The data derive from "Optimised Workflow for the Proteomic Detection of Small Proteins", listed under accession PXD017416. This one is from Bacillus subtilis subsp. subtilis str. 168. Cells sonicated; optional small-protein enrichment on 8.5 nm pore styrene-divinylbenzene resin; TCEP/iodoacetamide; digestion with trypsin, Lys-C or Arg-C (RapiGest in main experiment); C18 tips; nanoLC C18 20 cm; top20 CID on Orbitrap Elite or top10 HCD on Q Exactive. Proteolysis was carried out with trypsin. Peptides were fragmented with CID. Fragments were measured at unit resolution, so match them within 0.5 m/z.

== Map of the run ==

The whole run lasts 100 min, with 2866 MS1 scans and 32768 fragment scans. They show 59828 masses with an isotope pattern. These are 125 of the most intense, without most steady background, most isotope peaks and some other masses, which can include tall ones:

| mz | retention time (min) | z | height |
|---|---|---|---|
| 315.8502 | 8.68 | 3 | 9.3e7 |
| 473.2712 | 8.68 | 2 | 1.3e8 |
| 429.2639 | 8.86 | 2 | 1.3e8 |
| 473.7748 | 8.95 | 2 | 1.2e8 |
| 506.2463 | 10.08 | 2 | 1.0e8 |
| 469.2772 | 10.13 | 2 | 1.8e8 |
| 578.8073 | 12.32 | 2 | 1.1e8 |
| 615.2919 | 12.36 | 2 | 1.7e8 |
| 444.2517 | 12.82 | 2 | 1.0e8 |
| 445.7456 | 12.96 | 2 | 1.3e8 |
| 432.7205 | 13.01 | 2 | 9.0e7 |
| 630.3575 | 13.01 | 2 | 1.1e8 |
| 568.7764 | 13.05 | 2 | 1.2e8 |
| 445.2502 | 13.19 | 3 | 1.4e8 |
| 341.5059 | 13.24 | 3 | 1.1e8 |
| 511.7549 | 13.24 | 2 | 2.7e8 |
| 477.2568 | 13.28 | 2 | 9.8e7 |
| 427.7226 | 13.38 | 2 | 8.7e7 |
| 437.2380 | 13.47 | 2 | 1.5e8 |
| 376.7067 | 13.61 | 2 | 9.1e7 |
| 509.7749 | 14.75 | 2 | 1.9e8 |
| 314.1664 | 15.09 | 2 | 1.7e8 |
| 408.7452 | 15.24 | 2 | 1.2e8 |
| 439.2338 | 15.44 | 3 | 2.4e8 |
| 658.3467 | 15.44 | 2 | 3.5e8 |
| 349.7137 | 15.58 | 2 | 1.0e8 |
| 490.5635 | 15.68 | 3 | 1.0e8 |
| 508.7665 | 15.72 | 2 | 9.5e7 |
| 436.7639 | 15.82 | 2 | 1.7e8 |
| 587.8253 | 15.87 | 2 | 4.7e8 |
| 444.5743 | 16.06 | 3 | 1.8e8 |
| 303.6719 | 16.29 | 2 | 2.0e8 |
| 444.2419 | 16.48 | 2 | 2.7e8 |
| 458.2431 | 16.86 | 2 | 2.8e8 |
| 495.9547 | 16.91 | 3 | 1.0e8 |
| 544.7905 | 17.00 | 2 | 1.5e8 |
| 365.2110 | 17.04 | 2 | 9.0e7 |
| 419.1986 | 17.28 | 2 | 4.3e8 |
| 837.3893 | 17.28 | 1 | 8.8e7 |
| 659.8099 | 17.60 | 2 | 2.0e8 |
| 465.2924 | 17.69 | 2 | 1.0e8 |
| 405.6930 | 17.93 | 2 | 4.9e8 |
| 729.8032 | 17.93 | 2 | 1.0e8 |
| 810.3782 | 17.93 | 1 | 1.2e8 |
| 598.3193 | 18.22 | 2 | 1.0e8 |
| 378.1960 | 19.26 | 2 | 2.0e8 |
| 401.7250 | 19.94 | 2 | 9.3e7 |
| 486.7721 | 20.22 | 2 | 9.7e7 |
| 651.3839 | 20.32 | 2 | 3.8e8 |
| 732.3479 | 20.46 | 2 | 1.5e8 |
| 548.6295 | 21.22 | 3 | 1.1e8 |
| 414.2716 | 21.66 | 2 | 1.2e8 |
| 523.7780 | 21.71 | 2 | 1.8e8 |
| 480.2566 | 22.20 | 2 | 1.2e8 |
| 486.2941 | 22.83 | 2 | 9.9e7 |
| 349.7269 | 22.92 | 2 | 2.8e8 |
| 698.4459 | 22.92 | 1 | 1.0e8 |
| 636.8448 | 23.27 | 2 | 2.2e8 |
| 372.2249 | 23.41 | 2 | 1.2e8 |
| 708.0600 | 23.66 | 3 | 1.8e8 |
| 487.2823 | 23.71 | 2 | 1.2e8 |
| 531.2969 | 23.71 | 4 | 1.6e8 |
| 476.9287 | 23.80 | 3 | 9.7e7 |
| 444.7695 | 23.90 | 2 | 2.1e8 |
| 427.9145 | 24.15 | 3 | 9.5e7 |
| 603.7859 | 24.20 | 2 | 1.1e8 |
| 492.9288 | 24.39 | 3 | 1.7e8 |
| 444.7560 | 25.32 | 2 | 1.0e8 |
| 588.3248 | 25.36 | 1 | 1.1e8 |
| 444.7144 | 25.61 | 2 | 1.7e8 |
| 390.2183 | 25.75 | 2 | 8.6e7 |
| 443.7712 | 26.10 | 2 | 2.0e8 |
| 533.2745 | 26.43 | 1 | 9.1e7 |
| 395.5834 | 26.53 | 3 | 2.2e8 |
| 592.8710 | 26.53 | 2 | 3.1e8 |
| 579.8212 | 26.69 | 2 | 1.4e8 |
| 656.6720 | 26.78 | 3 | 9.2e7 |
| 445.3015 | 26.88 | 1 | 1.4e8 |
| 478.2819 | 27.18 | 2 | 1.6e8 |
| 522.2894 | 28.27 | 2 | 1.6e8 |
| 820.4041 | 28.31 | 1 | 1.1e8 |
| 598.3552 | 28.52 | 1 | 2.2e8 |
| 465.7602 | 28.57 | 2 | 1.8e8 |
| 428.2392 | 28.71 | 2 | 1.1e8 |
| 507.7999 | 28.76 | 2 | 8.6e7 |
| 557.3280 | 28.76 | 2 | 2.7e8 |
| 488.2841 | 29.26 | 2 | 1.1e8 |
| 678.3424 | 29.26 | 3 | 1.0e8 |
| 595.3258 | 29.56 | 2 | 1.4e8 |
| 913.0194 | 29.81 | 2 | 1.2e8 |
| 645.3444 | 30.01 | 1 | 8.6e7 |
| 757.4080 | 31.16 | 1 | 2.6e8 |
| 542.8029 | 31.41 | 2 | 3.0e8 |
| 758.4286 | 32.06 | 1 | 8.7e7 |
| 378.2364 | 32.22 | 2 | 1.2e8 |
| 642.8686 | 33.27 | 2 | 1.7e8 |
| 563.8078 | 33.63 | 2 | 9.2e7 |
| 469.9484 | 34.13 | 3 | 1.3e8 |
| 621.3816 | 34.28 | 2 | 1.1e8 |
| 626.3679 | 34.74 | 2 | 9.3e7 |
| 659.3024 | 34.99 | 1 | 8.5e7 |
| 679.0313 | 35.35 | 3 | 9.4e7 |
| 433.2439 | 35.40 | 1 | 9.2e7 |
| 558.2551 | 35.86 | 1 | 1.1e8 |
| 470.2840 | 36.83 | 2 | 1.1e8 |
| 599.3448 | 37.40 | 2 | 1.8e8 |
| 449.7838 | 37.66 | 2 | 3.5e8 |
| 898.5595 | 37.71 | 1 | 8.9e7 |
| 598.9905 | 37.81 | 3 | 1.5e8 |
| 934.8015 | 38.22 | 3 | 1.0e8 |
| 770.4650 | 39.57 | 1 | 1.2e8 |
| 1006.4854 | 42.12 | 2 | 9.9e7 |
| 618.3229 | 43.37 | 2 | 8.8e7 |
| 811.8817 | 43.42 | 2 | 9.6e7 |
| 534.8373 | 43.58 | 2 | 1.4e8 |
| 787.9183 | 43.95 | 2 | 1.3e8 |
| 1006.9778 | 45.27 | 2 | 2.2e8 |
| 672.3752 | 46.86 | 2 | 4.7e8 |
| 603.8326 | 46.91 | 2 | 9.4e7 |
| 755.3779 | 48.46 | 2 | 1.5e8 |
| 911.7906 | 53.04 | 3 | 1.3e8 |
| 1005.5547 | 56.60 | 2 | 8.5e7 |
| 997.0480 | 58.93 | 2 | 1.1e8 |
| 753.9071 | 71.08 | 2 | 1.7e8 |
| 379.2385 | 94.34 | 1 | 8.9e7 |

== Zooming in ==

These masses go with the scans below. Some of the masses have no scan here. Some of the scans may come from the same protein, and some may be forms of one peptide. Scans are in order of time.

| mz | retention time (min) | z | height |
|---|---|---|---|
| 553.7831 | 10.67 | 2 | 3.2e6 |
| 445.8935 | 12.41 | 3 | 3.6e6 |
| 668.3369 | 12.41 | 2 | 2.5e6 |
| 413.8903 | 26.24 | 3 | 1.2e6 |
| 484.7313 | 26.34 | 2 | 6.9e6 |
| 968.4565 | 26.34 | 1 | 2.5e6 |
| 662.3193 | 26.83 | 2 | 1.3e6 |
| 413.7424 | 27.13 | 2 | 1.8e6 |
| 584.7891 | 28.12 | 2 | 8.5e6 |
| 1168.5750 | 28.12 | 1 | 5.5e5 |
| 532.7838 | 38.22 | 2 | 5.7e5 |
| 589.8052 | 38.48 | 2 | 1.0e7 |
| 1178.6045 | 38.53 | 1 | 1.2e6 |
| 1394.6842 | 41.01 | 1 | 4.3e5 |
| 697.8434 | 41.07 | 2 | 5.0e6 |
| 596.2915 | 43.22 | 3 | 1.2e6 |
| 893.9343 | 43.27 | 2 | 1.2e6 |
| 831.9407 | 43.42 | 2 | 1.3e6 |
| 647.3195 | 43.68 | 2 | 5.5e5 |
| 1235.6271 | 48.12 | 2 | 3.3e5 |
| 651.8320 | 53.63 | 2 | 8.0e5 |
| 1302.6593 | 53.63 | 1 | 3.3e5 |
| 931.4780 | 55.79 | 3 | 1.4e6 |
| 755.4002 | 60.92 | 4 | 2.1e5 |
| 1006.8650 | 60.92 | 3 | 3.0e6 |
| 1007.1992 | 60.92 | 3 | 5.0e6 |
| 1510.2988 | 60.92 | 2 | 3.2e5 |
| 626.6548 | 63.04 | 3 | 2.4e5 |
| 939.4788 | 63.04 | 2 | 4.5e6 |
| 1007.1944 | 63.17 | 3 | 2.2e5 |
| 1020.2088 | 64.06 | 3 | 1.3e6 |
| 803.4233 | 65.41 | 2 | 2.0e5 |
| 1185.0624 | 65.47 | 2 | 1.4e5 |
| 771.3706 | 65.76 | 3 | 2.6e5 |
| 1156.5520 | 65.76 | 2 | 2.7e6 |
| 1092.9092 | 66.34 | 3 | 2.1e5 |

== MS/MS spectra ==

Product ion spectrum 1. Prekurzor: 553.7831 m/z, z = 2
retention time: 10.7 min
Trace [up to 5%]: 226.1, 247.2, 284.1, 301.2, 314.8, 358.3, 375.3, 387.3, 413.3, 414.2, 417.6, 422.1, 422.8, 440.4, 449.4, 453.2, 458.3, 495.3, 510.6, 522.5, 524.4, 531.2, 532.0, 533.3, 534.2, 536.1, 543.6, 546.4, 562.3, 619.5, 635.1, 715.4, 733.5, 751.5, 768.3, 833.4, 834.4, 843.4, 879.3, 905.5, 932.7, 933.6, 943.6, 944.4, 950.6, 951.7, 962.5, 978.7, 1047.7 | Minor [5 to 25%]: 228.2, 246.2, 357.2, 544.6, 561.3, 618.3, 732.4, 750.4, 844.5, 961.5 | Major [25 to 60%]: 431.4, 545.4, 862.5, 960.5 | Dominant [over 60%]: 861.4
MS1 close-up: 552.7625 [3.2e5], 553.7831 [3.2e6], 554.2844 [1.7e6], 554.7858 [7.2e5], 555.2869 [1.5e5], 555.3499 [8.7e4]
Ranked matches:
- RAEGFGNEVK 0.99
Source protein: Glutamyl-tRNA(Gln) amidotransferase subunit A (gatA, O06491)
Matched peaks: 246.2 [y2]; 357.2 [b3]; 431.4 [b8²⁺ or y8-H2O²⁺]; 533.3 [a5]; 544.6 [parent-H2O²⁺]; 561.3 [b5]; 562.3 [b5 iso1]; 618.3 [b6]; 619.5 [b6 iso1]; 715.4 [b7-NH3]; 732.4 [b7]; 750.4 [y7]; 751.5 [y7 iso1]; 833.4 [a8]; 844.5 [b8-NH3]; 861.4 [b8]; 862.5 [b8 iso1]; 943.6 [b9-NH3]; 944.4 [b9-NH3 iso1]; 950.6 [y9]; 951.7 [y9 iso1]; 960.5 [b9]; 961.5 [b9 iso1]

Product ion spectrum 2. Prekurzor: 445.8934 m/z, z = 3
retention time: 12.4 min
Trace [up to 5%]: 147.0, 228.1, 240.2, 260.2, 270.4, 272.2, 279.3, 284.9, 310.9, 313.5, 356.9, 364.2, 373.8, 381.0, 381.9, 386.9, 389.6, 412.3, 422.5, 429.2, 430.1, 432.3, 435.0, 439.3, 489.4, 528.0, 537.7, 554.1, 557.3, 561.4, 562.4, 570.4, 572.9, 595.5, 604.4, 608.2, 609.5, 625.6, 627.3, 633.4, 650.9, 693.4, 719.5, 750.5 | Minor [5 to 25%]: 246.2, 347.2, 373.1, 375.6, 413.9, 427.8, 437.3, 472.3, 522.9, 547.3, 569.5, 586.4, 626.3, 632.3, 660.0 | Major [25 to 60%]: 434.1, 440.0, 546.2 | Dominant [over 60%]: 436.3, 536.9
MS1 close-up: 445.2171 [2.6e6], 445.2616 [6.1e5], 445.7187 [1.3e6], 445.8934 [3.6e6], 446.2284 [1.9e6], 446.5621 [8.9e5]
Ranked matches:
- QTRAEGFGNEVK 0.99
Source protein: Glutamyl-tRNA(Gln) amidotransferase subunit A (gatA, O06491)
Matched peaks: 147.0 [y1]; 246.2 [y2]; 439.3 [b4-H2O]; 536.9 [b10-H2O²⁺]; 546.2 [y5]; 547.3 [y5 iso1]; 586.4 [b5 or b11-H2O²⁺]; 626.3 [b6-NH3]; 627.3 [b6-NH3 iso1]; 693.4 [y6]; 750.5 [y7]

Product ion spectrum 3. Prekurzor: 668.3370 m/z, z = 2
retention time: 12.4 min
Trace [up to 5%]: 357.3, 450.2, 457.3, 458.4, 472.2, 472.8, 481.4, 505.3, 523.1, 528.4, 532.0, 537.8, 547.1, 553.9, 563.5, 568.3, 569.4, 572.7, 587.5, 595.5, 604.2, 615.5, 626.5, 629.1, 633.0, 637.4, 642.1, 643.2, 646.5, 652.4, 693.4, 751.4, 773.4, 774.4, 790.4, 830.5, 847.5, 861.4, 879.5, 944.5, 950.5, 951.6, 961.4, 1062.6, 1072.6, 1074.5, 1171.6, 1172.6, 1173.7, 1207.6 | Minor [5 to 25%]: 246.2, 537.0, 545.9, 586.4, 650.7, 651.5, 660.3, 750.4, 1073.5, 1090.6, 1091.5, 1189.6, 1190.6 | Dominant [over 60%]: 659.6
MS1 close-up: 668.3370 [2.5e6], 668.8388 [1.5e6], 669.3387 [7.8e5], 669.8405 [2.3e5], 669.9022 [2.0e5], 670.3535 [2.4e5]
Against scan 1, this peptide measures about 229.11 Da heavier. Shared peaks include that scan's y2, y7 and y9. Moved by the same mass: scan 1's b3 to 586.4 (b5 here), b5 to 790.4 (b7 here), b6 to 847.5 (b8 here), b7 to 961.4 (b9 here), b8 to 1090.6 (b10 here).
Ranked matches:
- QTRAEGFGNEVK 0.99
Source protein: Glutamyl-tRNA(Gln) amidotransferase subunit A (gatA, O06491)
Matched peaks: 246.2 [y2]; 528.4 [y5-H2O]; 537.0 [b10-H2O²⁺]; 545.9 [b10²⁺]; 569.4 [b5-NH3]; 586.4 [b5]; 587.5 [b5 iso1]; 659.6 [parent-H2O²⁺]; 660.3 [parent-NH3²⁺]; 750.4 [y7]; 751.4 [y7 iso1]; 773.4 [b7-NH3]; 774.4 [b7-NH3 iso1]; 790.4 [b7]; 847.5 [b8]; 950.5 [y9]; 951.6 [y9 iso1]; 961.4 [b9]; 1072.6 [b10-H2O]; 1073.5 [b10-NH3]; 1074.5 [b10-NH3 iso1]; 1090.6 [b10]; 1091.5 [b10 iso1]; 1172.6 [b11-NH3]; 1173.7 [b11-NH3 iso1]; 1189.6 [b11]

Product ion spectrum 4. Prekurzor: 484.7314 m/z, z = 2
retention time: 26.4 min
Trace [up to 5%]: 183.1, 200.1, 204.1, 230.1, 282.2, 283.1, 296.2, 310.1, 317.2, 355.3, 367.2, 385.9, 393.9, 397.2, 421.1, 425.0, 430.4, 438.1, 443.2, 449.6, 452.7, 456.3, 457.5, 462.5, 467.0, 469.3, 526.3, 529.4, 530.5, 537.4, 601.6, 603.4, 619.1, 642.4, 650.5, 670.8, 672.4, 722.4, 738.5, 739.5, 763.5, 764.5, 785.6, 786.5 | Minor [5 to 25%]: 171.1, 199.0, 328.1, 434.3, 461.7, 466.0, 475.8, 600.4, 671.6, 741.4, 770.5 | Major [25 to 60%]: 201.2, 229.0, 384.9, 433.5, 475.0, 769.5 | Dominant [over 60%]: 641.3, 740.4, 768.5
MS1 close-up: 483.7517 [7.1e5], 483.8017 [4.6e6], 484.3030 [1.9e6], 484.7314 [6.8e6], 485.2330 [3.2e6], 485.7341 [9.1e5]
Ranked matches:
- DLVDESYK 0.98
Source protein: Glutamyl-tRNA(Gln) amidotransferase subunit A (gatA, O06491)
Matched peaks: 201.2 [a2]; 229.0 [b2]; 328.1 [b3]; 397.2 [y3]; 443.2 [b4]; 526.3 [y4]; 641.3 [y5]; 642.4 [y5 iso1]; 740.4 [y6]; 741.4 [y6 iso1]

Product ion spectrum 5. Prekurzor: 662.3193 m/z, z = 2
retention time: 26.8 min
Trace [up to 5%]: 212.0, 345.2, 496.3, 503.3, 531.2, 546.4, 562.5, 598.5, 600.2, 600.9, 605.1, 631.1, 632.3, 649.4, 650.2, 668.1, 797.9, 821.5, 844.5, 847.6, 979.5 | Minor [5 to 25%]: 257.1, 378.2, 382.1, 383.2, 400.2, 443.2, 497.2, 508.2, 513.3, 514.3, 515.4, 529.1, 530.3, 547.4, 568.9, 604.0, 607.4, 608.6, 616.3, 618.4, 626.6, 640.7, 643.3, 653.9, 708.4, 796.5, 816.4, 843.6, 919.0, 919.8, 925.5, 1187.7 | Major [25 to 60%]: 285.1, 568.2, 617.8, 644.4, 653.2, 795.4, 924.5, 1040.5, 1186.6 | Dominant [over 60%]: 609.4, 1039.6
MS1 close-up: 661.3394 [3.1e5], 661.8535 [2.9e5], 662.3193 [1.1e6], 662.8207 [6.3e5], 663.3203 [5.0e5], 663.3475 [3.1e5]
Ranked matches:
- HFDESTVYRVA 0.99
Source protein: Glutamyl-tRNA(Gln) amidotransferase subunit A (gatA, O06491)
Matched peaks: 257.1 [a2]; 285.1 [b2]; 345.2 [y3]; 382.1 [b3-H2O]; 400.2 [b3]; 508.2 [y4]; 529.1 [b4]; 568.2 [b9²⁺]; 607.4 [y5]; 616.3 [b5]; 617.8 [b10²⁺]; 653.2 [parent-H2O²⁺]; 708.4 [y6]; 795.4 [y7]; 796.5 [y7 iso1]; 816.4 [b7]; 924.5 [y8]; 925.5 [y8 iso1]; 979.5 [b8]; 1039.6 [y9]; 1040.5 [y9 iso1]; 1186.6 [y10]; 1187.7 [y10 iso1]

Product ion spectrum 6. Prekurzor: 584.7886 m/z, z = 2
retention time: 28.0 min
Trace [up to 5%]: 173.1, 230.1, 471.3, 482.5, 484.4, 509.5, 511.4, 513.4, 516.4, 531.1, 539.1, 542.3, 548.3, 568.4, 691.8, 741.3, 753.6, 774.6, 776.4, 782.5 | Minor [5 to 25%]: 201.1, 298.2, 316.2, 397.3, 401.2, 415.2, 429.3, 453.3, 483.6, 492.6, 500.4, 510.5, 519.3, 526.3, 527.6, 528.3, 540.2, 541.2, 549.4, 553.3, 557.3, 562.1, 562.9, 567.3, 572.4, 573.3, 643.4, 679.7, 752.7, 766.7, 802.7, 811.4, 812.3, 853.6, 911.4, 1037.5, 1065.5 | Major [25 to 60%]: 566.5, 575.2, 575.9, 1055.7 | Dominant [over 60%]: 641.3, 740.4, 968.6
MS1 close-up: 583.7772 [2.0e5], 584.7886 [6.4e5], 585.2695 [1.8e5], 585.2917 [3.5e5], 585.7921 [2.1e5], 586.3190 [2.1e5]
Compared with scan 4, this peptide measures about 200.11 Da heavier. Recurring here: that scan's y3, y4, y5 and y6. Moved by the same mass: that scan's b2 to 429.3 (b4 here), b3 to 528.3 (b5 here), b4 to 643.4 (b6 here).
Ranked matches:
- ISDLVDESYK 0.99
Source protein: Glutamyl-tRNA(Gln) amidotransferase subunit A (gatA, O06491)
Matched peaks: 173.1 [a2]; 201.1 [b2]; 298.2 [b3-H2O]; 316.2 [b3]; 397.3 [y3]; 401.2 [a4]; 429.3 [b4]; 500.4 [a5]; 519.3 [y9-H2O²⁺]; 526.3 [y4]; 528.3 [b5]; 575.9 [parent-H2O²⁺]; 641.3 [y5]; 643.4 [b6]; 740.4 [y6]; 741.3 [y6 iso1]; 853.6 [y7]; 968.6 [y8]; 1037.5 [y9-H2O]; 1055.7 [y9]

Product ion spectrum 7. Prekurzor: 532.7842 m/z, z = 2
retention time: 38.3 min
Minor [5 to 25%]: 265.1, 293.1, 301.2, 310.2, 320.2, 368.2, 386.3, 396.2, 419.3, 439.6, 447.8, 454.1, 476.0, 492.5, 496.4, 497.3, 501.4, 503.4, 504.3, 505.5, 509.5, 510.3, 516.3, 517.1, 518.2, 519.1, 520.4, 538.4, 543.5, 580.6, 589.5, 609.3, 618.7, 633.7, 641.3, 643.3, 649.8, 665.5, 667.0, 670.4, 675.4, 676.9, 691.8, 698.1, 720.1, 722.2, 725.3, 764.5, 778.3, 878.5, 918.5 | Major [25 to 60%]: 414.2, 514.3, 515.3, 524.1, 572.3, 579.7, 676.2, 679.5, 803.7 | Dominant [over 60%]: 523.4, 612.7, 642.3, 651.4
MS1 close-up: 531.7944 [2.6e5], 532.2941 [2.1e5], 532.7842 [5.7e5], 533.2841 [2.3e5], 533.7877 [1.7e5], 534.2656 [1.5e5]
Ranked matches:
- ADNLIDLYK 0.99
Source protein: Glutamyl-tRNA(Gln) amidotransferase subunit A (gatA, O06491)
Matched peaks: 293.1 [y2-NH3]; 301.2 [b3]; 310.2 [y2]; 396.2 [b4-H2O]; 414.2 [b4]; 497.3 [y8²⁺]; 510.3 [b5-NH3]; 524.1 [parent-H2O²⁺]; 538.4 [y4]; 642.3 [b6]; 643.3 [b6 iso1]; 651.4 [y5]; 764.5 [y6]; 878.5 [y7]; 918.5 [b8]

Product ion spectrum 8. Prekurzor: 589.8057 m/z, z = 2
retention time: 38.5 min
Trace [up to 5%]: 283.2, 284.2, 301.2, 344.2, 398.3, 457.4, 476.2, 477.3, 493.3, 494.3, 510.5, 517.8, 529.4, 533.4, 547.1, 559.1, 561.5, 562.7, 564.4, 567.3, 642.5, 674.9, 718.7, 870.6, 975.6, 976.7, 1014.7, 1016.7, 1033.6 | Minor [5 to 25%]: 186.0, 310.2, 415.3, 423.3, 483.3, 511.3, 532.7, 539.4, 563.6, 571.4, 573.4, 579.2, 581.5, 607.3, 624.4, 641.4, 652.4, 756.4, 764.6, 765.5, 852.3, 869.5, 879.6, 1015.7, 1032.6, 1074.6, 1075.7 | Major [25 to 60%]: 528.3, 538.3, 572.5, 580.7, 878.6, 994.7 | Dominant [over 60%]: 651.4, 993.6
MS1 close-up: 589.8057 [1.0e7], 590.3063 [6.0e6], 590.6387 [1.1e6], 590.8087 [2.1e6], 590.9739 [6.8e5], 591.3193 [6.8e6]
Relative to scan 7, the neutral mass is about 114.04 Da heavier. The peaks in common include that scan's y2, y4, y5, y6 and y7. Shifted by that mass: that scan's b3 to 415.3 (b4 here), b4 to 528.3 (b5 here), b6 to 756.4 (b7 here), b8 to 1032.6 (b9 here).
Ranked matches:
- NADNLIDLYK 0.99
Source protein: Glutamyl-tRNA(Gln) amidotransferase subunit A (gatA, O06491)
Matched peaks: 186.0 [b2]; 283.2 [b3-H2O]; 301.2 [b3]; 310.2 [y2]; 398.3 [b4-NH3]; 415.3 [b4]; 423.3 [y3]; 511.3 [b5-NH3]; 528.3 [b5]; 529.4 [b5 iso1]; 532.7 [y9²⁺]; 538.3 [y4]; 539.4 [y4 iso1]; 580.7 [parent-H2O²⁺]; 624.4 [b6-NH3]; 641.4 [b6]; 642.5 [b6 iso1]; 651.4 [y5]; 652.4 [y5 iso1]; 756.4 [b7]; 764.6 [y6]; 765.5 [y6 iso1]; 852.3 [b8-NH3]; 869.5 [b8]; 870.6 [b8 iso1]; 878.6 [y7]; 879.6 [y7 iso1]; 975.6 [y8-H2O]; 993.6 [y8]; 994.7 [y8 iso1]; 1032.6 [b9]; 1033.6 [b9 iso1]

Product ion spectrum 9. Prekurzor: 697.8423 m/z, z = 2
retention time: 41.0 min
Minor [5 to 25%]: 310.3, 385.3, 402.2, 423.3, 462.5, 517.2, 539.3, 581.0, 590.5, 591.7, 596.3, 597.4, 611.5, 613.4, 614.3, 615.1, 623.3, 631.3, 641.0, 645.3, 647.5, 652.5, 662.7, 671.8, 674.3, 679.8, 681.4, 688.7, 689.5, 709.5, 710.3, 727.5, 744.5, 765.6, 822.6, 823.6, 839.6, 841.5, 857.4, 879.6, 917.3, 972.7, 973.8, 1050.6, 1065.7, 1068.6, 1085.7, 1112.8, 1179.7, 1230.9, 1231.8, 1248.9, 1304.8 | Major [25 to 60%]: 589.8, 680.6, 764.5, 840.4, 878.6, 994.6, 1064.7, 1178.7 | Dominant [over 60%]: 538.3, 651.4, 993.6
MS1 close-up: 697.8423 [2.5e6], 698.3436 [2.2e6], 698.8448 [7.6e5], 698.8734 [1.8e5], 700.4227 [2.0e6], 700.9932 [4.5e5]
Compared with scan 8, the neutral mass is about 216.07 Da heavier. The peaks in common include scan 8's y2, y3, y4, y5, y6, y7 and y8. Shifted by that mass: that scan's b2 to 402.2 (b4 here), b3 to 517.2 (b5 here), b4 to 631.3 (b6 here), b5 to 744.5 (b7 here), b6 to 857.4 (b8 here).
Ranked matches:
- TDNADNLIDLYK 0.99
Source protein: Glutamyl-tRNA(Gln) amidotransferase subunit A (gatA, O06491)
Matched peaks: 310.3 [y2]; 385.3 [b4-NH3]; 402.2 [b4]; 423.3 [y3]; 517.2 [b5]; 538.3 [y4]; 539.3 [y4 iso1]; 581.0 [y10-H2O²⁺]; 589.8 [y10²⁺]; 613.4 [b6-H2O]; 614.3 [b6-NH3]; 615.1 [b6-NH3 iso1]; 631.3 [b6]; 647.5 [y11²⁺]; 651.4 [y5]; 652.5 [y5 iso1]; 727.5 [b7-NH3]; 744.5 [b7]; 764.5 [y6]; 765.6 [y6 iso1]; 840.4 [b8-NH3]; 841.5 [b8-NH3 iso1]; 857.4 [b8]; 878.6 [y7]; 879.6 [y7 iso1]; 993.6 [y8]; 994.6 [y8 iso1]; 1064.7 [y9]; 1065.7 [y9 iso1]; 1068.6 [b10-NH3]; 1085.7 [b10]; 1178.7 [y10]; 1179.7 [y10 iso1]

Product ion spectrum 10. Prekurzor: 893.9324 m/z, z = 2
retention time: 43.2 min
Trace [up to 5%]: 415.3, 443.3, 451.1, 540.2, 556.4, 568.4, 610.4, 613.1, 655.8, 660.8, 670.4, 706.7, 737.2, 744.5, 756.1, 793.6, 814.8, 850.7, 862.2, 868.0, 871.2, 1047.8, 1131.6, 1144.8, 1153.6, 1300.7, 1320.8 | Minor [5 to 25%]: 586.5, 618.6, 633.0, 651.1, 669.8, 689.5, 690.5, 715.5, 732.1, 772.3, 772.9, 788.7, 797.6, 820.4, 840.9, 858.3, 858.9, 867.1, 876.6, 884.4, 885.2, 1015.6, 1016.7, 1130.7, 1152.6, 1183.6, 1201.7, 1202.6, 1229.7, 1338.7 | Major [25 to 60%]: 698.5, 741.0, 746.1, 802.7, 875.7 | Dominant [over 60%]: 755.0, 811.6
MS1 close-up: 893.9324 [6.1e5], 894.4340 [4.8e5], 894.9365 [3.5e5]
Ranked matches:
- ELDEAVDGRSEHGLLF 0.99
Source protein: Glutamyl-tRNA(Gln) amidotransferase subunit A (gatA, O06491)
Matched peaks: 540.2 [b5-H2O]; 568.4 [y5-H2O]; 586.5 [y5]; 669.8 [b12²⁺]; 698.5 [b13²⁺ or y6-NH3]; 715.5 [y6]; 744.5 [a7]; 746.1 [b14-H2O²⁺]; 755.0 [b14²⁺]; 772.3 [b7]; 802.7 [y7]; 811.6 [b15²⁺]; 885.2 [parent-H2O²⁺]; 1015.6 [y9]; 1016.7 [y9 iso1]; 1130.7 [y10]; 1131.6 [y10 iso1]; 1183.6 [b11-H2O]; 1201.7 [b11]; 1202.6 [b11 iso1]; 1229.7 [y11]; 1300.7 [y12]; 1338.7 [b12]

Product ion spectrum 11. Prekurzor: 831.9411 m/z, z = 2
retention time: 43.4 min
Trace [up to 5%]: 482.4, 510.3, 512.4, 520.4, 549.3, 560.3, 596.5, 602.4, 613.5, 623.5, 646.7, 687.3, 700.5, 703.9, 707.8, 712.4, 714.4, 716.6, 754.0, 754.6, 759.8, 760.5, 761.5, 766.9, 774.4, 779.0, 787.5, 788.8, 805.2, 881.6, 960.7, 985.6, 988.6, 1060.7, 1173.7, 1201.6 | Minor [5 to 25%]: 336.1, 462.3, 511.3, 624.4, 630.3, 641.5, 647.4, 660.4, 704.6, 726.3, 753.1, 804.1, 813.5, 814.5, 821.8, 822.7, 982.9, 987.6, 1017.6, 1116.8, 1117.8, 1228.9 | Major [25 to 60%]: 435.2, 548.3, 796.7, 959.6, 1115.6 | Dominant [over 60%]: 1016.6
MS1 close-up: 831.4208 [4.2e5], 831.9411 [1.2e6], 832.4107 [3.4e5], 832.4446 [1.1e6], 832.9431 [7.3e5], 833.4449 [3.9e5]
Ranked matches:
- YD[Carbamidomethyl]VIVGPTTPTPAFK 0.70
- another sequence or form 0.30
Source protein: Glutamyl-tRNA(Gln) amidotransferase subunit A (gatA, O06491), if the peptide is right
Matched peaks: 336.1 [b2]; 435.2 [b3]; 462.3 [y4]; 520.4 [a4]; 548.3 [b4]; 549.3 [b4 iso1]; 647.4 [b5]; 660.4 [y6]; 704.6 [b6]; 959.6 [y9]; 960.7 [y9 iso1]; 985.6 [b9-H2O]; 1016.6 [y10]; 1017.6 [y10 iso1]; 1115.6 [y11]; 1116.8 [y11 iso1]; 1201.6 [b11]; 1228.9 [y12]

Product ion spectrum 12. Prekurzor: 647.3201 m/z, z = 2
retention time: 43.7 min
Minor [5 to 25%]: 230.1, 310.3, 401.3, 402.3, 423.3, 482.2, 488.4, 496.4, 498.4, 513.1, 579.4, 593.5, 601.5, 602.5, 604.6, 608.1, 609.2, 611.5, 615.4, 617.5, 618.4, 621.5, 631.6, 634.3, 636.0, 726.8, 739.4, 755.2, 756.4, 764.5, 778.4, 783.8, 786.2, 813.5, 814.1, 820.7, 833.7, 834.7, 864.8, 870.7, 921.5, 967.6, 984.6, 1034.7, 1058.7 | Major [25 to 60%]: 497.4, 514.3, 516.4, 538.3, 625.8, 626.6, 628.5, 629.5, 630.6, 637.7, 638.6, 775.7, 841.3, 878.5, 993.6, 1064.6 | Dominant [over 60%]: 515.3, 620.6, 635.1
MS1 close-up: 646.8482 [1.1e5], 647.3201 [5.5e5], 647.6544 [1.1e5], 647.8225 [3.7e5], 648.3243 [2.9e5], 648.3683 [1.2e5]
Against scan 9, the neutral mass is about 101.04 Da lighter. Recurring here: that scan's y2, y3, y4, y6, y7, y8 and y9. Shifted by that mass: scan 9's b8 to 756.4 (b7 here), b10 to 984.6 (b9 here).
Ranked matches:
- DNADNLIDLYK 0.99
Source protein: Glutamyl-tRNA(Gln) amidotransferase subunit A (gatA, O06491)
Matched peaks: 230.1 [b2]; 310.3 [y2]; 423.3 [y3]; 497.4 [y8²⁺]; 513.1 [b5-NH3]; 538.3 [y4]; 739.4 [b7-NH3]; 756.4 [b7]; 764.5 [y6]; 878.5 [y7]; 984.6 [b9]; 993.6 [y8]; 1064.6 [y9]

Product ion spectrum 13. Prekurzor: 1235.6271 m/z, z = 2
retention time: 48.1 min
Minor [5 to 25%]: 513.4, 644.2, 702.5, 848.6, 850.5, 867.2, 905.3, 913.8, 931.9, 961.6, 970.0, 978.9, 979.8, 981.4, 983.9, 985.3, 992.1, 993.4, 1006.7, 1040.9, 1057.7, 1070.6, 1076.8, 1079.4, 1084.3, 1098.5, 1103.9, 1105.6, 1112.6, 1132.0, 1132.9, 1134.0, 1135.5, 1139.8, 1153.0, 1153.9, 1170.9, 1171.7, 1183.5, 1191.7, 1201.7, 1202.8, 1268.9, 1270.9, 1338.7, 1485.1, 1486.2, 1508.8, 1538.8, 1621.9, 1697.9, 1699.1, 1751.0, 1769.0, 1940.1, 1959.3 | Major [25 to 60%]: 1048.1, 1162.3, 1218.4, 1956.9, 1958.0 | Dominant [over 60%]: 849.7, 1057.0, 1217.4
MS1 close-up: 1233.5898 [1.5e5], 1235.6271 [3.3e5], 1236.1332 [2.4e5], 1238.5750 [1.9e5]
Ranked matches:
- ELDEAVDGRSEHGLLFGMPIGVK isolated at M+1 0.99
Source protein: Glutamyl-tRNA(Gln) amidotransferase subunit A (gatA, O06491)
Matched peaks: 513.4 [y5]; 644.2 [y6]; 848.6 [y8]; 849.7 [y16²⁺]; 961.6 [y9]; 985.3 [b9]; 992.1 [y19²⁺]; 1057.0 [y20²⁺]; 1057.7 [y10-NH3]; 1084.3 [b20²⁺]; 1132.0 [y11]; 1162.3 [b22²⁺]; 1170.9 [y22²⁺]; 1183.5 [b11-H2O]; 1201.7 [b11]; 1268.9 [y12]; 1338.7 [b12]; 1485.1 [y14]; 1508.8 [b14]; 1621.9 [b15]; 1697.9 [y16]; 1699.1 [y16 iso1]; 1751.0 [b16-H2O]; 1769.0 [b16]; 1940.1 [b18-NH3]; 1956.9 [b18]; 1958.0 [b18 iso1]

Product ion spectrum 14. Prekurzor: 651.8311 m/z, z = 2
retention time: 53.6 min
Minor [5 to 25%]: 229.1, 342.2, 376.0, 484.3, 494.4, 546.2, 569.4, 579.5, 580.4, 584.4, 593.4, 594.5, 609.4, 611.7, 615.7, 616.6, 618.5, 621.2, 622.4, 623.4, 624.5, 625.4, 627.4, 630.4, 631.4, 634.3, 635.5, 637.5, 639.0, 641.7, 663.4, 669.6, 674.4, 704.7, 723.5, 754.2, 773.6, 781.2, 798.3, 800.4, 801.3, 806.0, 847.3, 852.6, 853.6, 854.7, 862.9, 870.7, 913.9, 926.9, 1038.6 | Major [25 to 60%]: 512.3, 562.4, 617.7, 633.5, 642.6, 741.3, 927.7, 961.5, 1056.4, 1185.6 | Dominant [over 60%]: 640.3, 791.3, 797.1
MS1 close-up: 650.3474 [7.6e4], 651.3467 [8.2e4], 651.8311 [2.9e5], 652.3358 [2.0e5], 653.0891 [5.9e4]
Ranked matches:
- VLEGLGATWEEV 0.99
Source protein: Glutamyl-tRNA(Gln) amidotransferase subunit A (gatA, O06491)
Matched peaks: 229.1 [y2-H2O]; 342.2 [b3]; 376.0 [y3]; 484.3 [a5]; 494.4 [b5-H2O]; 512.3 [b5]; 562.4 [y4]; 569.4 [b6]; 622.4 [b7-H2O]; 623.4 [b7-H2O iso1]; 640.3 [b7]; 642.6 [parent-H2O²⁺]; 663.4 [y5]; 723.5 [b8-H2O]; 741.3 [b8]; 791.3 [y7]; 927.7 [b9]; 961.5 [y9]; 1038.6 [b10-H2O]; 1056.4 [b10]; 1185.6 [b11]

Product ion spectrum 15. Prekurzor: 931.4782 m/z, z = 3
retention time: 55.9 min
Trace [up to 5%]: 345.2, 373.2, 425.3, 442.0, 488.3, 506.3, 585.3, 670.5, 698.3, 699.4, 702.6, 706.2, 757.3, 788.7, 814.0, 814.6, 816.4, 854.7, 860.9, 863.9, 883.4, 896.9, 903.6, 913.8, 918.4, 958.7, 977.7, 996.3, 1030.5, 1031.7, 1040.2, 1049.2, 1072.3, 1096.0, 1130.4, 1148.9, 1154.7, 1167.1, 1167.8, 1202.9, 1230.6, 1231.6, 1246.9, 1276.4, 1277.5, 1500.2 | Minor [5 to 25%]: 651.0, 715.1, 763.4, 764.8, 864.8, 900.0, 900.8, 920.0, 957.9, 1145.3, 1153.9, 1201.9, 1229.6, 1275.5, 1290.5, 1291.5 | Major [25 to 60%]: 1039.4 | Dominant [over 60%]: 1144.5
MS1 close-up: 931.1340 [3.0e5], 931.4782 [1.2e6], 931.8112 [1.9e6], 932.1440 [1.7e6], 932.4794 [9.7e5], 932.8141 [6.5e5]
Ranked matches:
- ENFDPIYDATVVQRLQDAEAVTIGK 0.99
Source protein: Glutamyl-tRNA(Gln) amidotransferase subunit A (gatA, O06491)
Matched peaks: 373.2 [b3-H2O]; 488.3 [b4-H2O]; 506.3 [b4]; 585.3 [b5-H2O]; 651.0 [y12²⁺]; 698.3 [b6-H2O]; 715.1 [y13²⁺]; 763.4 [y21³⁺]; 764.8 [y14²⁺]; 814.0 [y15²⁺]; 864.8 [y16²⁺]; 900.0 [y17²⁺]; 903.6 [y9]; 957.9 [y18²⁺]; 1031.7 [y10]; 1039.4 [y19²⁺]; 1144.5 [y11 or y21²⁺]; 1201.9 [y22²⁺]; 1229.6 [b22-H2O²⁺]; 1275.5 [y23²⁺]

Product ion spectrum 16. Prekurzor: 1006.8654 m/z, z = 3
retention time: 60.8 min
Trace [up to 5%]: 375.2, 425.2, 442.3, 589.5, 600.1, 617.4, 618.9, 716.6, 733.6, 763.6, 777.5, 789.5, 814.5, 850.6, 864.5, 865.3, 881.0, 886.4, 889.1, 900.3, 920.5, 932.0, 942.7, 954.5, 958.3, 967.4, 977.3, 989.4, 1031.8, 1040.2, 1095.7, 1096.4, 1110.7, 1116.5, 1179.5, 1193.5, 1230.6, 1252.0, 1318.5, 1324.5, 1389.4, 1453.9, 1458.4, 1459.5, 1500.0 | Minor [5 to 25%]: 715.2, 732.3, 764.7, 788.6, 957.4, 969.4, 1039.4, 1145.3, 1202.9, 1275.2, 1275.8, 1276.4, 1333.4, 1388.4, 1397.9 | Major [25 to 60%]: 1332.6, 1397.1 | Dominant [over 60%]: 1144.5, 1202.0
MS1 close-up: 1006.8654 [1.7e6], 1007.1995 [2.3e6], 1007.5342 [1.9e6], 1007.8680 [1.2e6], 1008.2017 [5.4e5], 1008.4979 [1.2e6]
Relative to scan 15, this peptide measures about 226.16 Da heavier. Recurring here: that scan's y13²⁺, y14²⁺, y17²⁺, y18²⁺, y19²⁺, y22²⁺ and y23²⁺. Moved by the same mass: scan 15's b4 to 732.3 (b6 here).
Ranked matches:
- ILENFDPIYDATVVQRLQDAEAVTIGK 0.99
Source protein: Glutamyl-tRNA(Gln) amidotransferase subunit A (gatA, O06491)
Matched peaks: 617.4 [b5]; 715.2 [y13²⁺]; 732.3 [b6]; 764.7 [y14²⁺]; 788.6 [y8]; 789.5 [y8 iso1]; 900.3 [y17²⁺]; 942.7 [b8]; 957.4 [y18²⁺]; 969.4 [y26³⁺]; 1039.4 [y19²⁺]; 1144.5 [y11 or y21²⁺]; 1202.0 [y22²⁺]; 1275.2 [y23²⁺]; 1332.6 [y24²⁺]; 1397.1 [y25²⁺]

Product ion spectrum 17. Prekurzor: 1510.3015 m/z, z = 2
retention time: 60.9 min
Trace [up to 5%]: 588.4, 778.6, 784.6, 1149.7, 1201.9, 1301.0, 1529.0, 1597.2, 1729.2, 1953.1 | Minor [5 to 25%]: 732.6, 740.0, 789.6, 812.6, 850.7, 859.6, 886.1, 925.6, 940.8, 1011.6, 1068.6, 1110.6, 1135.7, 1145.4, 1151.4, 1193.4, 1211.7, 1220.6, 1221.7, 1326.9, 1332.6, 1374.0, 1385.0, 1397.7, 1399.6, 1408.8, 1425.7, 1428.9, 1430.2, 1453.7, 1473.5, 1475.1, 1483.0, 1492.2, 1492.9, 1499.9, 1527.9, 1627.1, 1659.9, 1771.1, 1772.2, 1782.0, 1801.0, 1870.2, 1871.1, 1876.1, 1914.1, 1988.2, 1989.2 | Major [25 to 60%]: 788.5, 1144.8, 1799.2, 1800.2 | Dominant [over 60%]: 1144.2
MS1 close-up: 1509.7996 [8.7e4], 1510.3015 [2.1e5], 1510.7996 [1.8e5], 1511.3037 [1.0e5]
Ranked matches:
- ILENFDPIYDATVVQRLQDAEAVTIGK isolated at M+1 0.85
- ILEN[Deamidated]FDPIYDATVVQRLQDAEAVTIGK 0.10
Source protein: Glutamyl-tRNA(Gln) amidotransferase subunit A (gatA, O06491)
Matched peaks (top candidate): 588.4 [y6]; 732.6 [b6]; 788.5 [y8]; 789.6 [y8 iso1]; 925.6 [b8-NH3]; 1144.2 [y21²⁺]; 1144.8 [y11]; 1201.9 [y22²⁺]; 1220.6 [b10]; 1221.7 [b10 iso1]; 1301.0 [y12]; 1332.6 [y24²⁺]; 1428.9 [y13]; 1453.7 [y26²⁺]; 1527.9 [y14]; 1529.0 [y14 iso1]; 1627.1 [y15]; 1782.0 [y17-NH3]; 1799.2 [y17]; 1800.2 [y17 iso1]; 1914.1 [y18]; 1988.2 [b17]; 1989.2 [b17 iso1]

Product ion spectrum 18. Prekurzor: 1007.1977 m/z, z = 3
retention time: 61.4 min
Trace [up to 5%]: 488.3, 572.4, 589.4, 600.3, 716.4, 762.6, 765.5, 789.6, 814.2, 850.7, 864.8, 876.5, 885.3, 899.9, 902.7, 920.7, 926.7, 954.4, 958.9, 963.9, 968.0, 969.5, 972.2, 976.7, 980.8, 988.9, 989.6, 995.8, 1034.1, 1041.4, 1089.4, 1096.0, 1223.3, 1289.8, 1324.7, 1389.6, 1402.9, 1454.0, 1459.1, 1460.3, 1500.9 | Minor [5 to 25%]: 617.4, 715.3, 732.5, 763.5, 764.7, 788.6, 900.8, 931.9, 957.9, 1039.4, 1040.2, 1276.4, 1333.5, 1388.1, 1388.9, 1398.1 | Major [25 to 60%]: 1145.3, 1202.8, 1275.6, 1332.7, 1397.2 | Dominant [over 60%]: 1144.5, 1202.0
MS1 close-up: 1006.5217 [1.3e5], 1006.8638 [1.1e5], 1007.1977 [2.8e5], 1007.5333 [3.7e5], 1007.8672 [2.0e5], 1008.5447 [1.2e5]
Relative to scan 16, this peptide measures about 1.00 Da heavier. Recurring here: scan 16's y8, y17²⁺, y18²⁺, y19²⁺, y22²⁺, y23²⁺, y24²⁺ and y25²⁺.
Ranked matches:
- ILENFDPIYDATVVQRLQ[Deamidated]DAEAVTIGK 0.75
- another sequence or form 0.25
Source protein: Glutamyl-tRNA(Gln) amidotransferase subunit A (gatA, O06491), if the peptide is right
Matched peaks: 617.4 [b5]; 732.5 [b6]; 788.6 [y8]; 789.6 [y8 iso1]; 900.8 [y17²⁺]; 957.9 [y18²⁺]; 1039.4 [y19²⁺]; 1144.5 [y21²⁺]; 1202.0 [y22²⁺]; 1275.6 [y23²⁺]; 1332.7 [y24²⁺]; 1397.2 [y25²⁺]; 1454.0 [y26²⁺]

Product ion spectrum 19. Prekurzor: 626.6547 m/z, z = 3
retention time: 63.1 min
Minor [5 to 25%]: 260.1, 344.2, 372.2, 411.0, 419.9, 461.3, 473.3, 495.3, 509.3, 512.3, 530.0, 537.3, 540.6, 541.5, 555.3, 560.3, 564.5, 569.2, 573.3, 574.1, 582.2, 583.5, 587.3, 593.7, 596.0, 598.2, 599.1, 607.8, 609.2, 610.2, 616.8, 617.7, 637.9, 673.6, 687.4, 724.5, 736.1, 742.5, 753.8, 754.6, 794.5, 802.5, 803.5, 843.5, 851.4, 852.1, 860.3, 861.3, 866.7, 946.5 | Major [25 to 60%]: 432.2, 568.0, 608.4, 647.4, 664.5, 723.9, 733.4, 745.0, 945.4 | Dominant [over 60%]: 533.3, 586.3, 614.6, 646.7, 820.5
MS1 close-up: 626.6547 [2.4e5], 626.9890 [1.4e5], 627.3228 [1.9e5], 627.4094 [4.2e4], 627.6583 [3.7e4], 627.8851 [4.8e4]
Ranked matches:
- SANVDVPDFLSSLTGDIK 0.99
Source protein: Glutamyl-tRNA(Gln) amidotransferase subunit A (gatA, O06491)
Matched peaks: 260.1 [y2]; 344.2 [a4]; 372.2 [b4]; 432.2 [y4]; 473.3 [b9²⁺]; 530.0 [b10²⁺]; 533.3 [y5]; 573.3 [b11²⁺]; 586.3 [b6]; 587.3 [b6 iso1]; 598.2 [y11²⁺]; 616.8 [b12²⁺]; 646.7 [y12²⁺]; 664.5 [b13-H2O²⁺]; 673.6 [b13²⁺]; 723.9 [b14²⁺]; 733.4 [y7]; 745.0 [y14-H2O²⁺]; 753.8 [y14²⁺]; 794.5 [y15-H2O²⁺]; 803.5 [y15²⁺]; 820.5 [y8]; 866.7 [b17²⁺]; 945.4 [b9]; 946.5 [b9 iso1]

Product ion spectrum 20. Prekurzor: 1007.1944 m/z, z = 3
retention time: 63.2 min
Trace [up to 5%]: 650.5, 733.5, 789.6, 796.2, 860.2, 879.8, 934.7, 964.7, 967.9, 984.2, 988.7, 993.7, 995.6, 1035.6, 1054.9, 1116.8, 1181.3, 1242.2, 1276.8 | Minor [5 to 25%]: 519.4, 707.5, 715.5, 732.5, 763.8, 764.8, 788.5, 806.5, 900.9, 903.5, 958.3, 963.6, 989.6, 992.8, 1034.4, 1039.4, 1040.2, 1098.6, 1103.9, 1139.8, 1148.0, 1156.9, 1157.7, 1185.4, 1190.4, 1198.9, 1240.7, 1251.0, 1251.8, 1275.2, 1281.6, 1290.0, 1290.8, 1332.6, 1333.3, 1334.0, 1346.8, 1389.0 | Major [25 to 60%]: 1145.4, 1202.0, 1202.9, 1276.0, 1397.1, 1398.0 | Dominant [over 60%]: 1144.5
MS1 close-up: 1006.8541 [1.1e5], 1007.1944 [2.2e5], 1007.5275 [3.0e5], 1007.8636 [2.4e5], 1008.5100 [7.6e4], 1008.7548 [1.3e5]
Relative to scan 16, this peptide measures about 0.99 Da heavier. Shared peaks include scan 16's b6, y8, y19²⁺, y22²⁺, y24²⁺ and y25²⁺.
Ranked matches:
- ILENFDPIYDATVVQRLQ[Deamidated]DAEAVTIGK 0.95
Source protein: Glutamyl-tRNA(Gln) amidotransferase subunit A (gatA, O06491)
Matched peaks: 732.5 [b6]; 788.5 [y8]; 789.6 [y8 iso1]; 903.5 [y9]; 958.3 [y18²⁺]; 1039.4 [y19²⁺]; 1116.8 [b19²⁺]; 1144.5 [y21²⁺]; 1202.0 [y22²⁺]; 1276.0 [y23²⁺]; 1332.6 [y24²⁺]; 1397.1 [y25²⁺]

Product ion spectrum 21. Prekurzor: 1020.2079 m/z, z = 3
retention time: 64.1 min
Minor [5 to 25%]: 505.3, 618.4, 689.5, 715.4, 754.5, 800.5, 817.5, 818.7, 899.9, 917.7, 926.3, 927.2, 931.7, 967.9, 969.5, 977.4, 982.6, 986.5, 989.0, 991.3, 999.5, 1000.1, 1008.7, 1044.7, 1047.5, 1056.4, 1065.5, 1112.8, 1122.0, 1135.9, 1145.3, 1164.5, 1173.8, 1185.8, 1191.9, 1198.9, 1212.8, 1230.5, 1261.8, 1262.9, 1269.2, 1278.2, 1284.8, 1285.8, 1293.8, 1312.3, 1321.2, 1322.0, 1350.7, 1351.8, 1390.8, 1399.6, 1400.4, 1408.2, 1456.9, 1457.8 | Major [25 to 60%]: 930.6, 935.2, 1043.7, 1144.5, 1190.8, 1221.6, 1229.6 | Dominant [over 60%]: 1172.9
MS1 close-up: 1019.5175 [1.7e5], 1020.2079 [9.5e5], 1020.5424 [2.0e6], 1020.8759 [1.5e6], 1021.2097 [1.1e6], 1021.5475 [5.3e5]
Ranked matches:
- ASSLDQIGPITRTVEDNAFLLQAISGVDK 0.99
Source protein: Glutamyl-tRNA(Gln) amidotransferase subunit A (gatA, O06491)
Matched peaks: 505.3 [y5]; 618.4 [y6]; 689.5 [y7]; 715.4 [b7]; 754.5 [b8-H2O]; 800.5 [y8-NH3]; 817.5 [y8]; 818.7 [y8 iso1]; 926.3 [b18-H2O²⁺]; 930.6 [y9]; 931.7 [y9 iso1]; 935.2 [b18²⁺]; 967.9 [y27³⁺]; 982.6 [b10]; 1008.7 [b19²⁺]; 1043.7 [y10]; 1044.7 [y10 iso1]; 1065.5 [b11-H2O or b20²⁺]; 1112.8 [b21-H2O²⁺]; 1122.0 [b21²⁺]; 1144.5 [y21²⁺]; 1172.9 [y22²⁺]; 1185.8 [b22²⁺]; 1190.8 [y11]; 1191.9 [y11 iso1]; 1221.6 [b12-H2O or b23²⁺]; 1229.6 [y23²⁺]; 1261.8 [y12]; 1262.9 [y12 iso1]; 1312.3 [b25-H2O²⁺]; 1321.2 [b25²⁺]; 1350.7 [y25²⁺]; 1399.6 [b27²⁺]; 1456.9 [b28²⁺]

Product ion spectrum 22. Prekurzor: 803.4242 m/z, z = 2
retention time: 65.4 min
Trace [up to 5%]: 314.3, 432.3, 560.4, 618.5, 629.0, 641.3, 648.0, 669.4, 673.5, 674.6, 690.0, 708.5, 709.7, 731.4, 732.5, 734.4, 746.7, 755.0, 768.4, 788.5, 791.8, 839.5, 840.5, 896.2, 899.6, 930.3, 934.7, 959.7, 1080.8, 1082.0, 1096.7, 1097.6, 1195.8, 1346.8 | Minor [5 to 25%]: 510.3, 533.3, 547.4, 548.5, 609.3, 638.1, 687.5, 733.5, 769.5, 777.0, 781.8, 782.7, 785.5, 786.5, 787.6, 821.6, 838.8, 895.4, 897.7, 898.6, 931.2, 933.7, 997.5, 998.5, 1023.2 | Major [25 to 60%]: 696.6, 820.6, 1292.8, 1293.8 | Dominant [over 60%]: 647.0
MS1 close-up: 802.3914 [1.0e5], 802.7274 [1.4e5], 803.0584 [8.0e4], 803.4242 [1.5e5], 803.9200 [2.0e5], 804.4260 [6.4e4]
Relative to scan 19, this peptide measures about 272.11 Da lighter. Shared peaks include scan 19's y4, y5, y7, y8 and y12²⁺. Moved by the same mass: scan 19's b6 to 314.3 (b3 here), b9 to 673.5 (b6 here).
Ranked matches:
- VDVPDFLSSLTGDIK 0.99
Source protein: Glutamyl-tRNA(Gln) amidotransferase subunit A (gatA, O06491)
Matched peaks: 314.3 [b3]; 432.3 [y4]; 533.3 [y5]; 647.0 [y12²⁺]; 673.5 [b6]; 696.6 [y13²⁺]; 733.5 [y7]; 734.4 [y7 iso1]; 768.4 [b7-H2O]; 820.6 [y8]; 821.6 [y8 iso1]; 933.7 [y9]; 934.7 [y9 iso1]; 1080.8 [y10]; 1195.8 [y11]; 1292.8 [y12]; 1293.8 [y12 iso1]; 1346.8 [b13]

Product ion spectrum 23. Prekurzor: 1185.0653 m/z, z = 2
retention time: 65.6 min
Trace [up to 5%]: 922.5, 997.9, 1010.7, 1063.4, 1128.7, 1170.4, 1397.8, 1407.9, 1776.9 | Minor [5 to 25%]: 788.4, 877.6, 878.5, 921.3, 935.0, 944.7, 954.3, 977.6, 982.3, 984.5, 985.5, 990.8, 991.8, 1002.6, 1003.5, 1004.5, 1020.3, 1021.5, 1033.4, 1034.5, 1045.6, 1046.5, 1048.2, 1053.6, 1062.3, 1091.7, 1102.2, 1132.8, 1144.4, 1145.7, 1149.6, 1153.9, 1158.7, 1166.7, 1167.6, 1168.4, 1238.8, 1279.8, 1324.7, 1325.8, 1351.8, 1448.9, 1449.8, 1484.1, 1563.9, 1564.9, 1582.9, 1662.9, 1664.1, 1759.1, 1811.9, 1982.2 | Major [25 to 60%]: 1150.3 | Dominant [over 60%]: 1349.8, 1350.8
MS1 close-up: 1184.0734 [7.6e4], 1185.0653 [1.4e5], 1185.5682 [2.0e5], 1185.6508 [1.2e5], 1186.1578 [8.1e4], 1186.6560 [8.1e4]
Ranked matches:
- MDSTSANVDVPDFLSSLTGD[Carbamidomethyl]IK 0.30
- another sequence or form 0.70
Source protein: Glutamyl-tRNA(Gln) amidotransferase subunit A (gatA, O06491), if the peptide is right
Matched peaks: 788.4 [b8-H2O]; 877.6 [y8]; 921.3 [b9]; 922.5 [b9 iso1]; 990.8 [y9]; 1002.6 [b10-H2O]; 1003.5 [b10-NH3]; 1004.5 [b10-NH3 iso1]; 1020.3 [b10]; 1021.5 [b10 iso1]; 1062.3 [y20²⁺]; 1349.8 [y12]; 1350.8 [y12 iso1]; 1448.9 [y13]; 1449.8 [y13 iso1]; 1563.9 [y14]; 1564.9 [y14 iso1]; 1662.9 [y15]; 1664.1 [y15 iso1]; 1759.1 [y16-H2O]; 1776.9 [y16]

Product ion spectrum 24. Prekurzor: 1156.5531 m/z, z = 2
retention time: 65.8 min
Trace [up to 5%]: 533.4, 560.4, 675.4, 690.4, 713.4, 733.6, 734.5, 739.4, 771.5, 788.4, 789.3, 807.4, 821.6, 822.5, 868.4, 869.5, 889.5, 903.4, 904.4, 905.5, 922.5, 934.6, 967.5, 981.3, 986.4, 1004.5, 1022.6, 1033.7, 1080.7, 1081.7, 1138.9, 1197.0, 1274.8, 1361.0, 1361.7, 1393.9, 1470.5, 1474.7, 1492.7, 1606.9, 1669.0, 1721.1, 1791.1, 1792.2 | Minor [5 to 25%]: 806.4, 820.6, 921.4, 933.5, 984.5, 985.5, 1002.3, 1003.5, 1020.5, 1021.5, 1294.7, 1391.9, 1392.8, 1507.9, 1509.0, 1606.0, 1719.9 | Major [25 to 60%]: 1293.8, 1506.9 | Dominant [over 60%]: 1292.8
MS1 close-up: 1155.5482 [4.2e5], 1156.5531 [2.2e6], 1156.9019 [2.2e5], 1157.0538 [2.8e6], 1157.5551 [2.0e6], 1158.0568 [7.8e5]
Relative to scan 19, the neutral mass is about 434.15 Da heavier. The peaks in common include scan 19's y5, y7 and y8. Shifted by that mass: that scan's b4 to 806.4 (b8 here), b6 to 1020.5 (b10 here).
Ranked matches:
- MDSTSANVDVPDFLSSLTGDIK 0.99
Source protein: Glutamyl-tRNA(Gln) amidotransferase subunit A (gatA, O06491)
Matched peaks: 533.4 [y5]; 690.4 [b7-NH3]; 733.6 [y7]; 734.5 [y7 iso1]; 788.4 [b8-H2O]; 806.4 [b8]; 807.4 [b8 iso1]; 820.6 [y8]; 821.6 [y8 iso1]; 903.4 [b9-H2O]; 921.4 [b9]; 922.5 [b9 iso1]; 933.5 [y9]; 934.6 [y9 iso1]; 1002.3 [b10-H2O]; 1003.5 [b10-NH3]; 1004.5 [b10-NH3 iso1]; 1020.5 [b10]; 1021.5 [b10 iso1]; 1033.7 [y20²⁺]; 1080.7 [y10]; 1292.8 [y12]; 1293.8 [y12 iso1]; 1361.7 [b13-H2O]; 1391.9 [y13]; 1392.8 [y13 iso1]; 1474.7 [b14-H2O]; 1506.9 [y14]; 1507.9 [y14 iso1]; 1606.0 [y15]; 1606.9 [y15 iso1]; 1719.9 [y16]; 1721.1 [y16 iso1]; 1791.1 [y17]; 1792.2 [y17 iso1]

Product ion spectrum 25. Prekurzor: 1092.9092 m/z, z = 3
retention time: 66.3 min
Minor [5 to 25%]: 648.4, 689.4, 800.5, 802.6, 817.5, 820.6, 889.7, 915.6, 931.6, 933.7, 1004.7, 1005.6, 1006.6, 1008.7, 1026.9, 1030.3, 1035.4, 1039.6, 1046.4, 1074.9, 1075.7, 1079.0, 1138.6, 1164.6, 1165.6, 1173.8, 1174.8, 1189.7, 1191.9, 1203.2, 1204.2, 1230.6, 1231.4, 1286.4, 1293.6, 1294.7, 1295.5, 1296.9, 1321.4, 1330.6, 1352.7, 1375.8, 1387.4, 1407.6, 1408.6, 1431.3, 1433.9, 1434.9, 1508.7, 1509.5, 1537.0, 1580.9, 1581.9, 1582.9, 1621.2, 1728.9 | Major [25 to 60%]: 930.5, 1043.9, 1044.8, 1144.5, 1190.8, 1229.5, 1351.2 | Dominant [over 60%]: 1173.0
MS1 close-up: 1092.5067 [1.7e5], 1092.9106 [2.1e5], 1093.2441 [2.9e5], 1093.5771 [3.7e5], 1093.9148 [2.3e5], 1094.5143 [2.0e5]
Against scan 21, the neutral mass is about 218.10 Da heavier. Recurring here: that scan's y7, y8, y9, y11, y21²⁺, y22²⁺, y23²⁺ and y25²⁺. Moved by the same mass, divided by the ion's charge: scan 21's b7 to 933.7 (b9 here), b27²⁺ to 1508.7 (b29²⁺ here).
Ranked matches:
- AFASSLDQIGPITRTVEDNAFLLQAISGVDK 0.99
Source protein: Glutamyl-tRNA(Gln) amidotransferase subunit A (gatA, O06491)
Matched peaks: 689.4 [y7]; 800.5 [y8-NH3]; 817.5 [y8]; 915.6 [b9-H2O]; 930.5 [y9]; 931.6 [y9 iso1]; 933.7 [b9]; 1008.7 [b19²⁺]; 1043.9 [y10 or b20²⁺]; 1144.5 [y21²⁺]; 1173.0 [y22²⁺]; 1190.8 [y11]; 1191.9 [y11 iso1]; 1229.5 [y23²⁺]; 1293.6 [y24²⁺]; 1321.4 [b25-H2O²⁺]; 1330.6 [b25²⁺]; 1351.2 [y25²⁺]; 1375.8 [y13]; 1407.6 [y26²⁺]; 1508.7 [b29²⁺]

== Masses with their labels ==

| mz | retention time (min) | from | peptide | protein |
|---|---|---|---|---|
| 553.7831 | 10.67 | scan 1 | RAEGFGNEVK | gatA |
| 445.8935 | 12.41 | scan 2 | QTRAEGFGNEVK | gatA |
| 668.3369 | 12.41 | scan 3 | QTRAEGFGNEVK | gatA |
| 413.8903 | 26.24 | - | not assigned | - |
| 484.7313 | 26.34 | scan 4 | DLVDESYK | gatA |
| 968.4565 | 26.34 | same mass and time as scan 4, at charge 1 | DLVDESYK | gatA |
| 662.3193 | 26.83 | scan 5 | HFDESTVYRVA | gatA |
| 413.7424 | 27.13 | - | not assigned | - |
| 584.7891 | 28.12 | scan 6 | ISDLVDESYK | gatA |
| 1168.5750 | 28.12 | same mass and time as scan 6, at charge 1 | ISDLVDESYK | gatA |
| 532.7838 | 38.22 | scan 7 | ADNLIDLYK | gatA |
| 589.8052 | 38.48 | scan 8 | NADNLIDLYK | gatA |
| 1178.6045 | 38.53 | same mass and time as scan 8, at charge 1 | NADNLIDLYK | gatA |
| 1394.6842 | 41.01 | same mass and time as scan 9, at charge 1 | TDNADNLIDLYK | gatA |
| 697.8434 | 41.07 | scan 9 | TDNADNLIDLYK | gatA |
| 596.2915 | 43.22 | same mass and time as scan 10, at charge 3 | ELDEAVDGRSEHGLLF | gatA |
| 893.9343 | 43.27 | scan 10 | ELDEAVDGRSEHGLLF | gatA |
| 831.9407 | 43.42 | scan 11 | YD[Carbamidomethyl]VIVGPTTPTPAFK (uncertain) | gatA, if the peptide is right |
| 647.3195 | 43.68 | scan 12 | DNADNLIDLYK | gatA |
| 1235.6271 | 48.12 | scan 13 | ELDEAVDGRSEHGLLFGMPIGVK isolated at M+1 | gatA |
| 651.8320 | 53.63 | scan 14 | VLEGLGATWEEV | gatA |
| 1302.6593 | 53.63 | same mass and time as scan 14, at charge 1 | VLEGLGATWEEV | gatA |
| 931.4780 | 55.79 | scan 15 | ENFDPIYDATVVQRLQDAEAVTIGK | gatA |
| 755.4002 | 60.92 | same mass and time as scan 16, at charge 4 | ILENFDPIYDATVVQRLQDAEAVTIGK | gatA |
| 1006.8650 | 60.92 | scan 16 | ILENFDPIYDATVVQRLQDAEAVTIGK | gatA |
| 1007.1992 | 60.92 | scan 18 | ILENFDPIYDATVVQRLQ[Deamidated]DAEAVTIGK (uncertain) | gatA, if the peptide is right |
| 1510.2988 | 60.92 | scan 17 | ILENFDPIYDATVVQRLQDAEAVTIGK isolated at M+1 | gatA |
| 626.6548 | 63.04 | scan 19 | SANVDVPDFLSSLTGDIK | gatA |
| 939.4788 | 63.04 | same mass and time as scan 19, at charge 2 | SANVDVPDFLSSLTGDIK | gatA |
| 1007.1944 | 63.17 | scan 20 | ILENFDPIYDATVVQRLQ[Deamidated]DAEAVTIGK | gatA |
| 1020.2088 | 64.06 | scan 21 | ASSLDQIGPITRTVEDNAFLLQAISGVDK | gatA |
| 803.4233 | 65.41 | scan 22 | VDVPDFLSSLTGDIK | gatA |
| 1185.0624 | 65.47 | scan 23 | MDSTSANVDVPDFLSSLTGD[Carbamidomethyl]IK (only a guess) | gatA, if the peptide is right |
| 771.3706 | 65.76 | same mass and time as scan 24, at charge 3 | MDSTSANVDVPDFLSSLTGDIK | gatA |
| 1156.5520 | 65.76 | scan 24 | MDSTSANVDVPDFLSSLTGDIK | gatA |
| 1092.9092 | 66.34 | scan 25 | AFASSLDQIGPITRTVEDNAFLLQAISGVDK | gatA |

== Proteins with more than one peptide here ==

- Scans 1, 2, 3, 4, 5, 6, 7, 8, 9, 10, 12, 13, 14, 15, 16, 17, 19, 20, 21, 22, 24 and 25: 19 peptides of Glutamyl-tRNA(Gln) amidotransferase subunit A (gatA, O06491). These scans cover residues 22-31, 57-79, 95-121, 205-257, 286-297, 333-356 and 459-469 of its 485 residues. Scans 11, 18 and 23 may belong here too.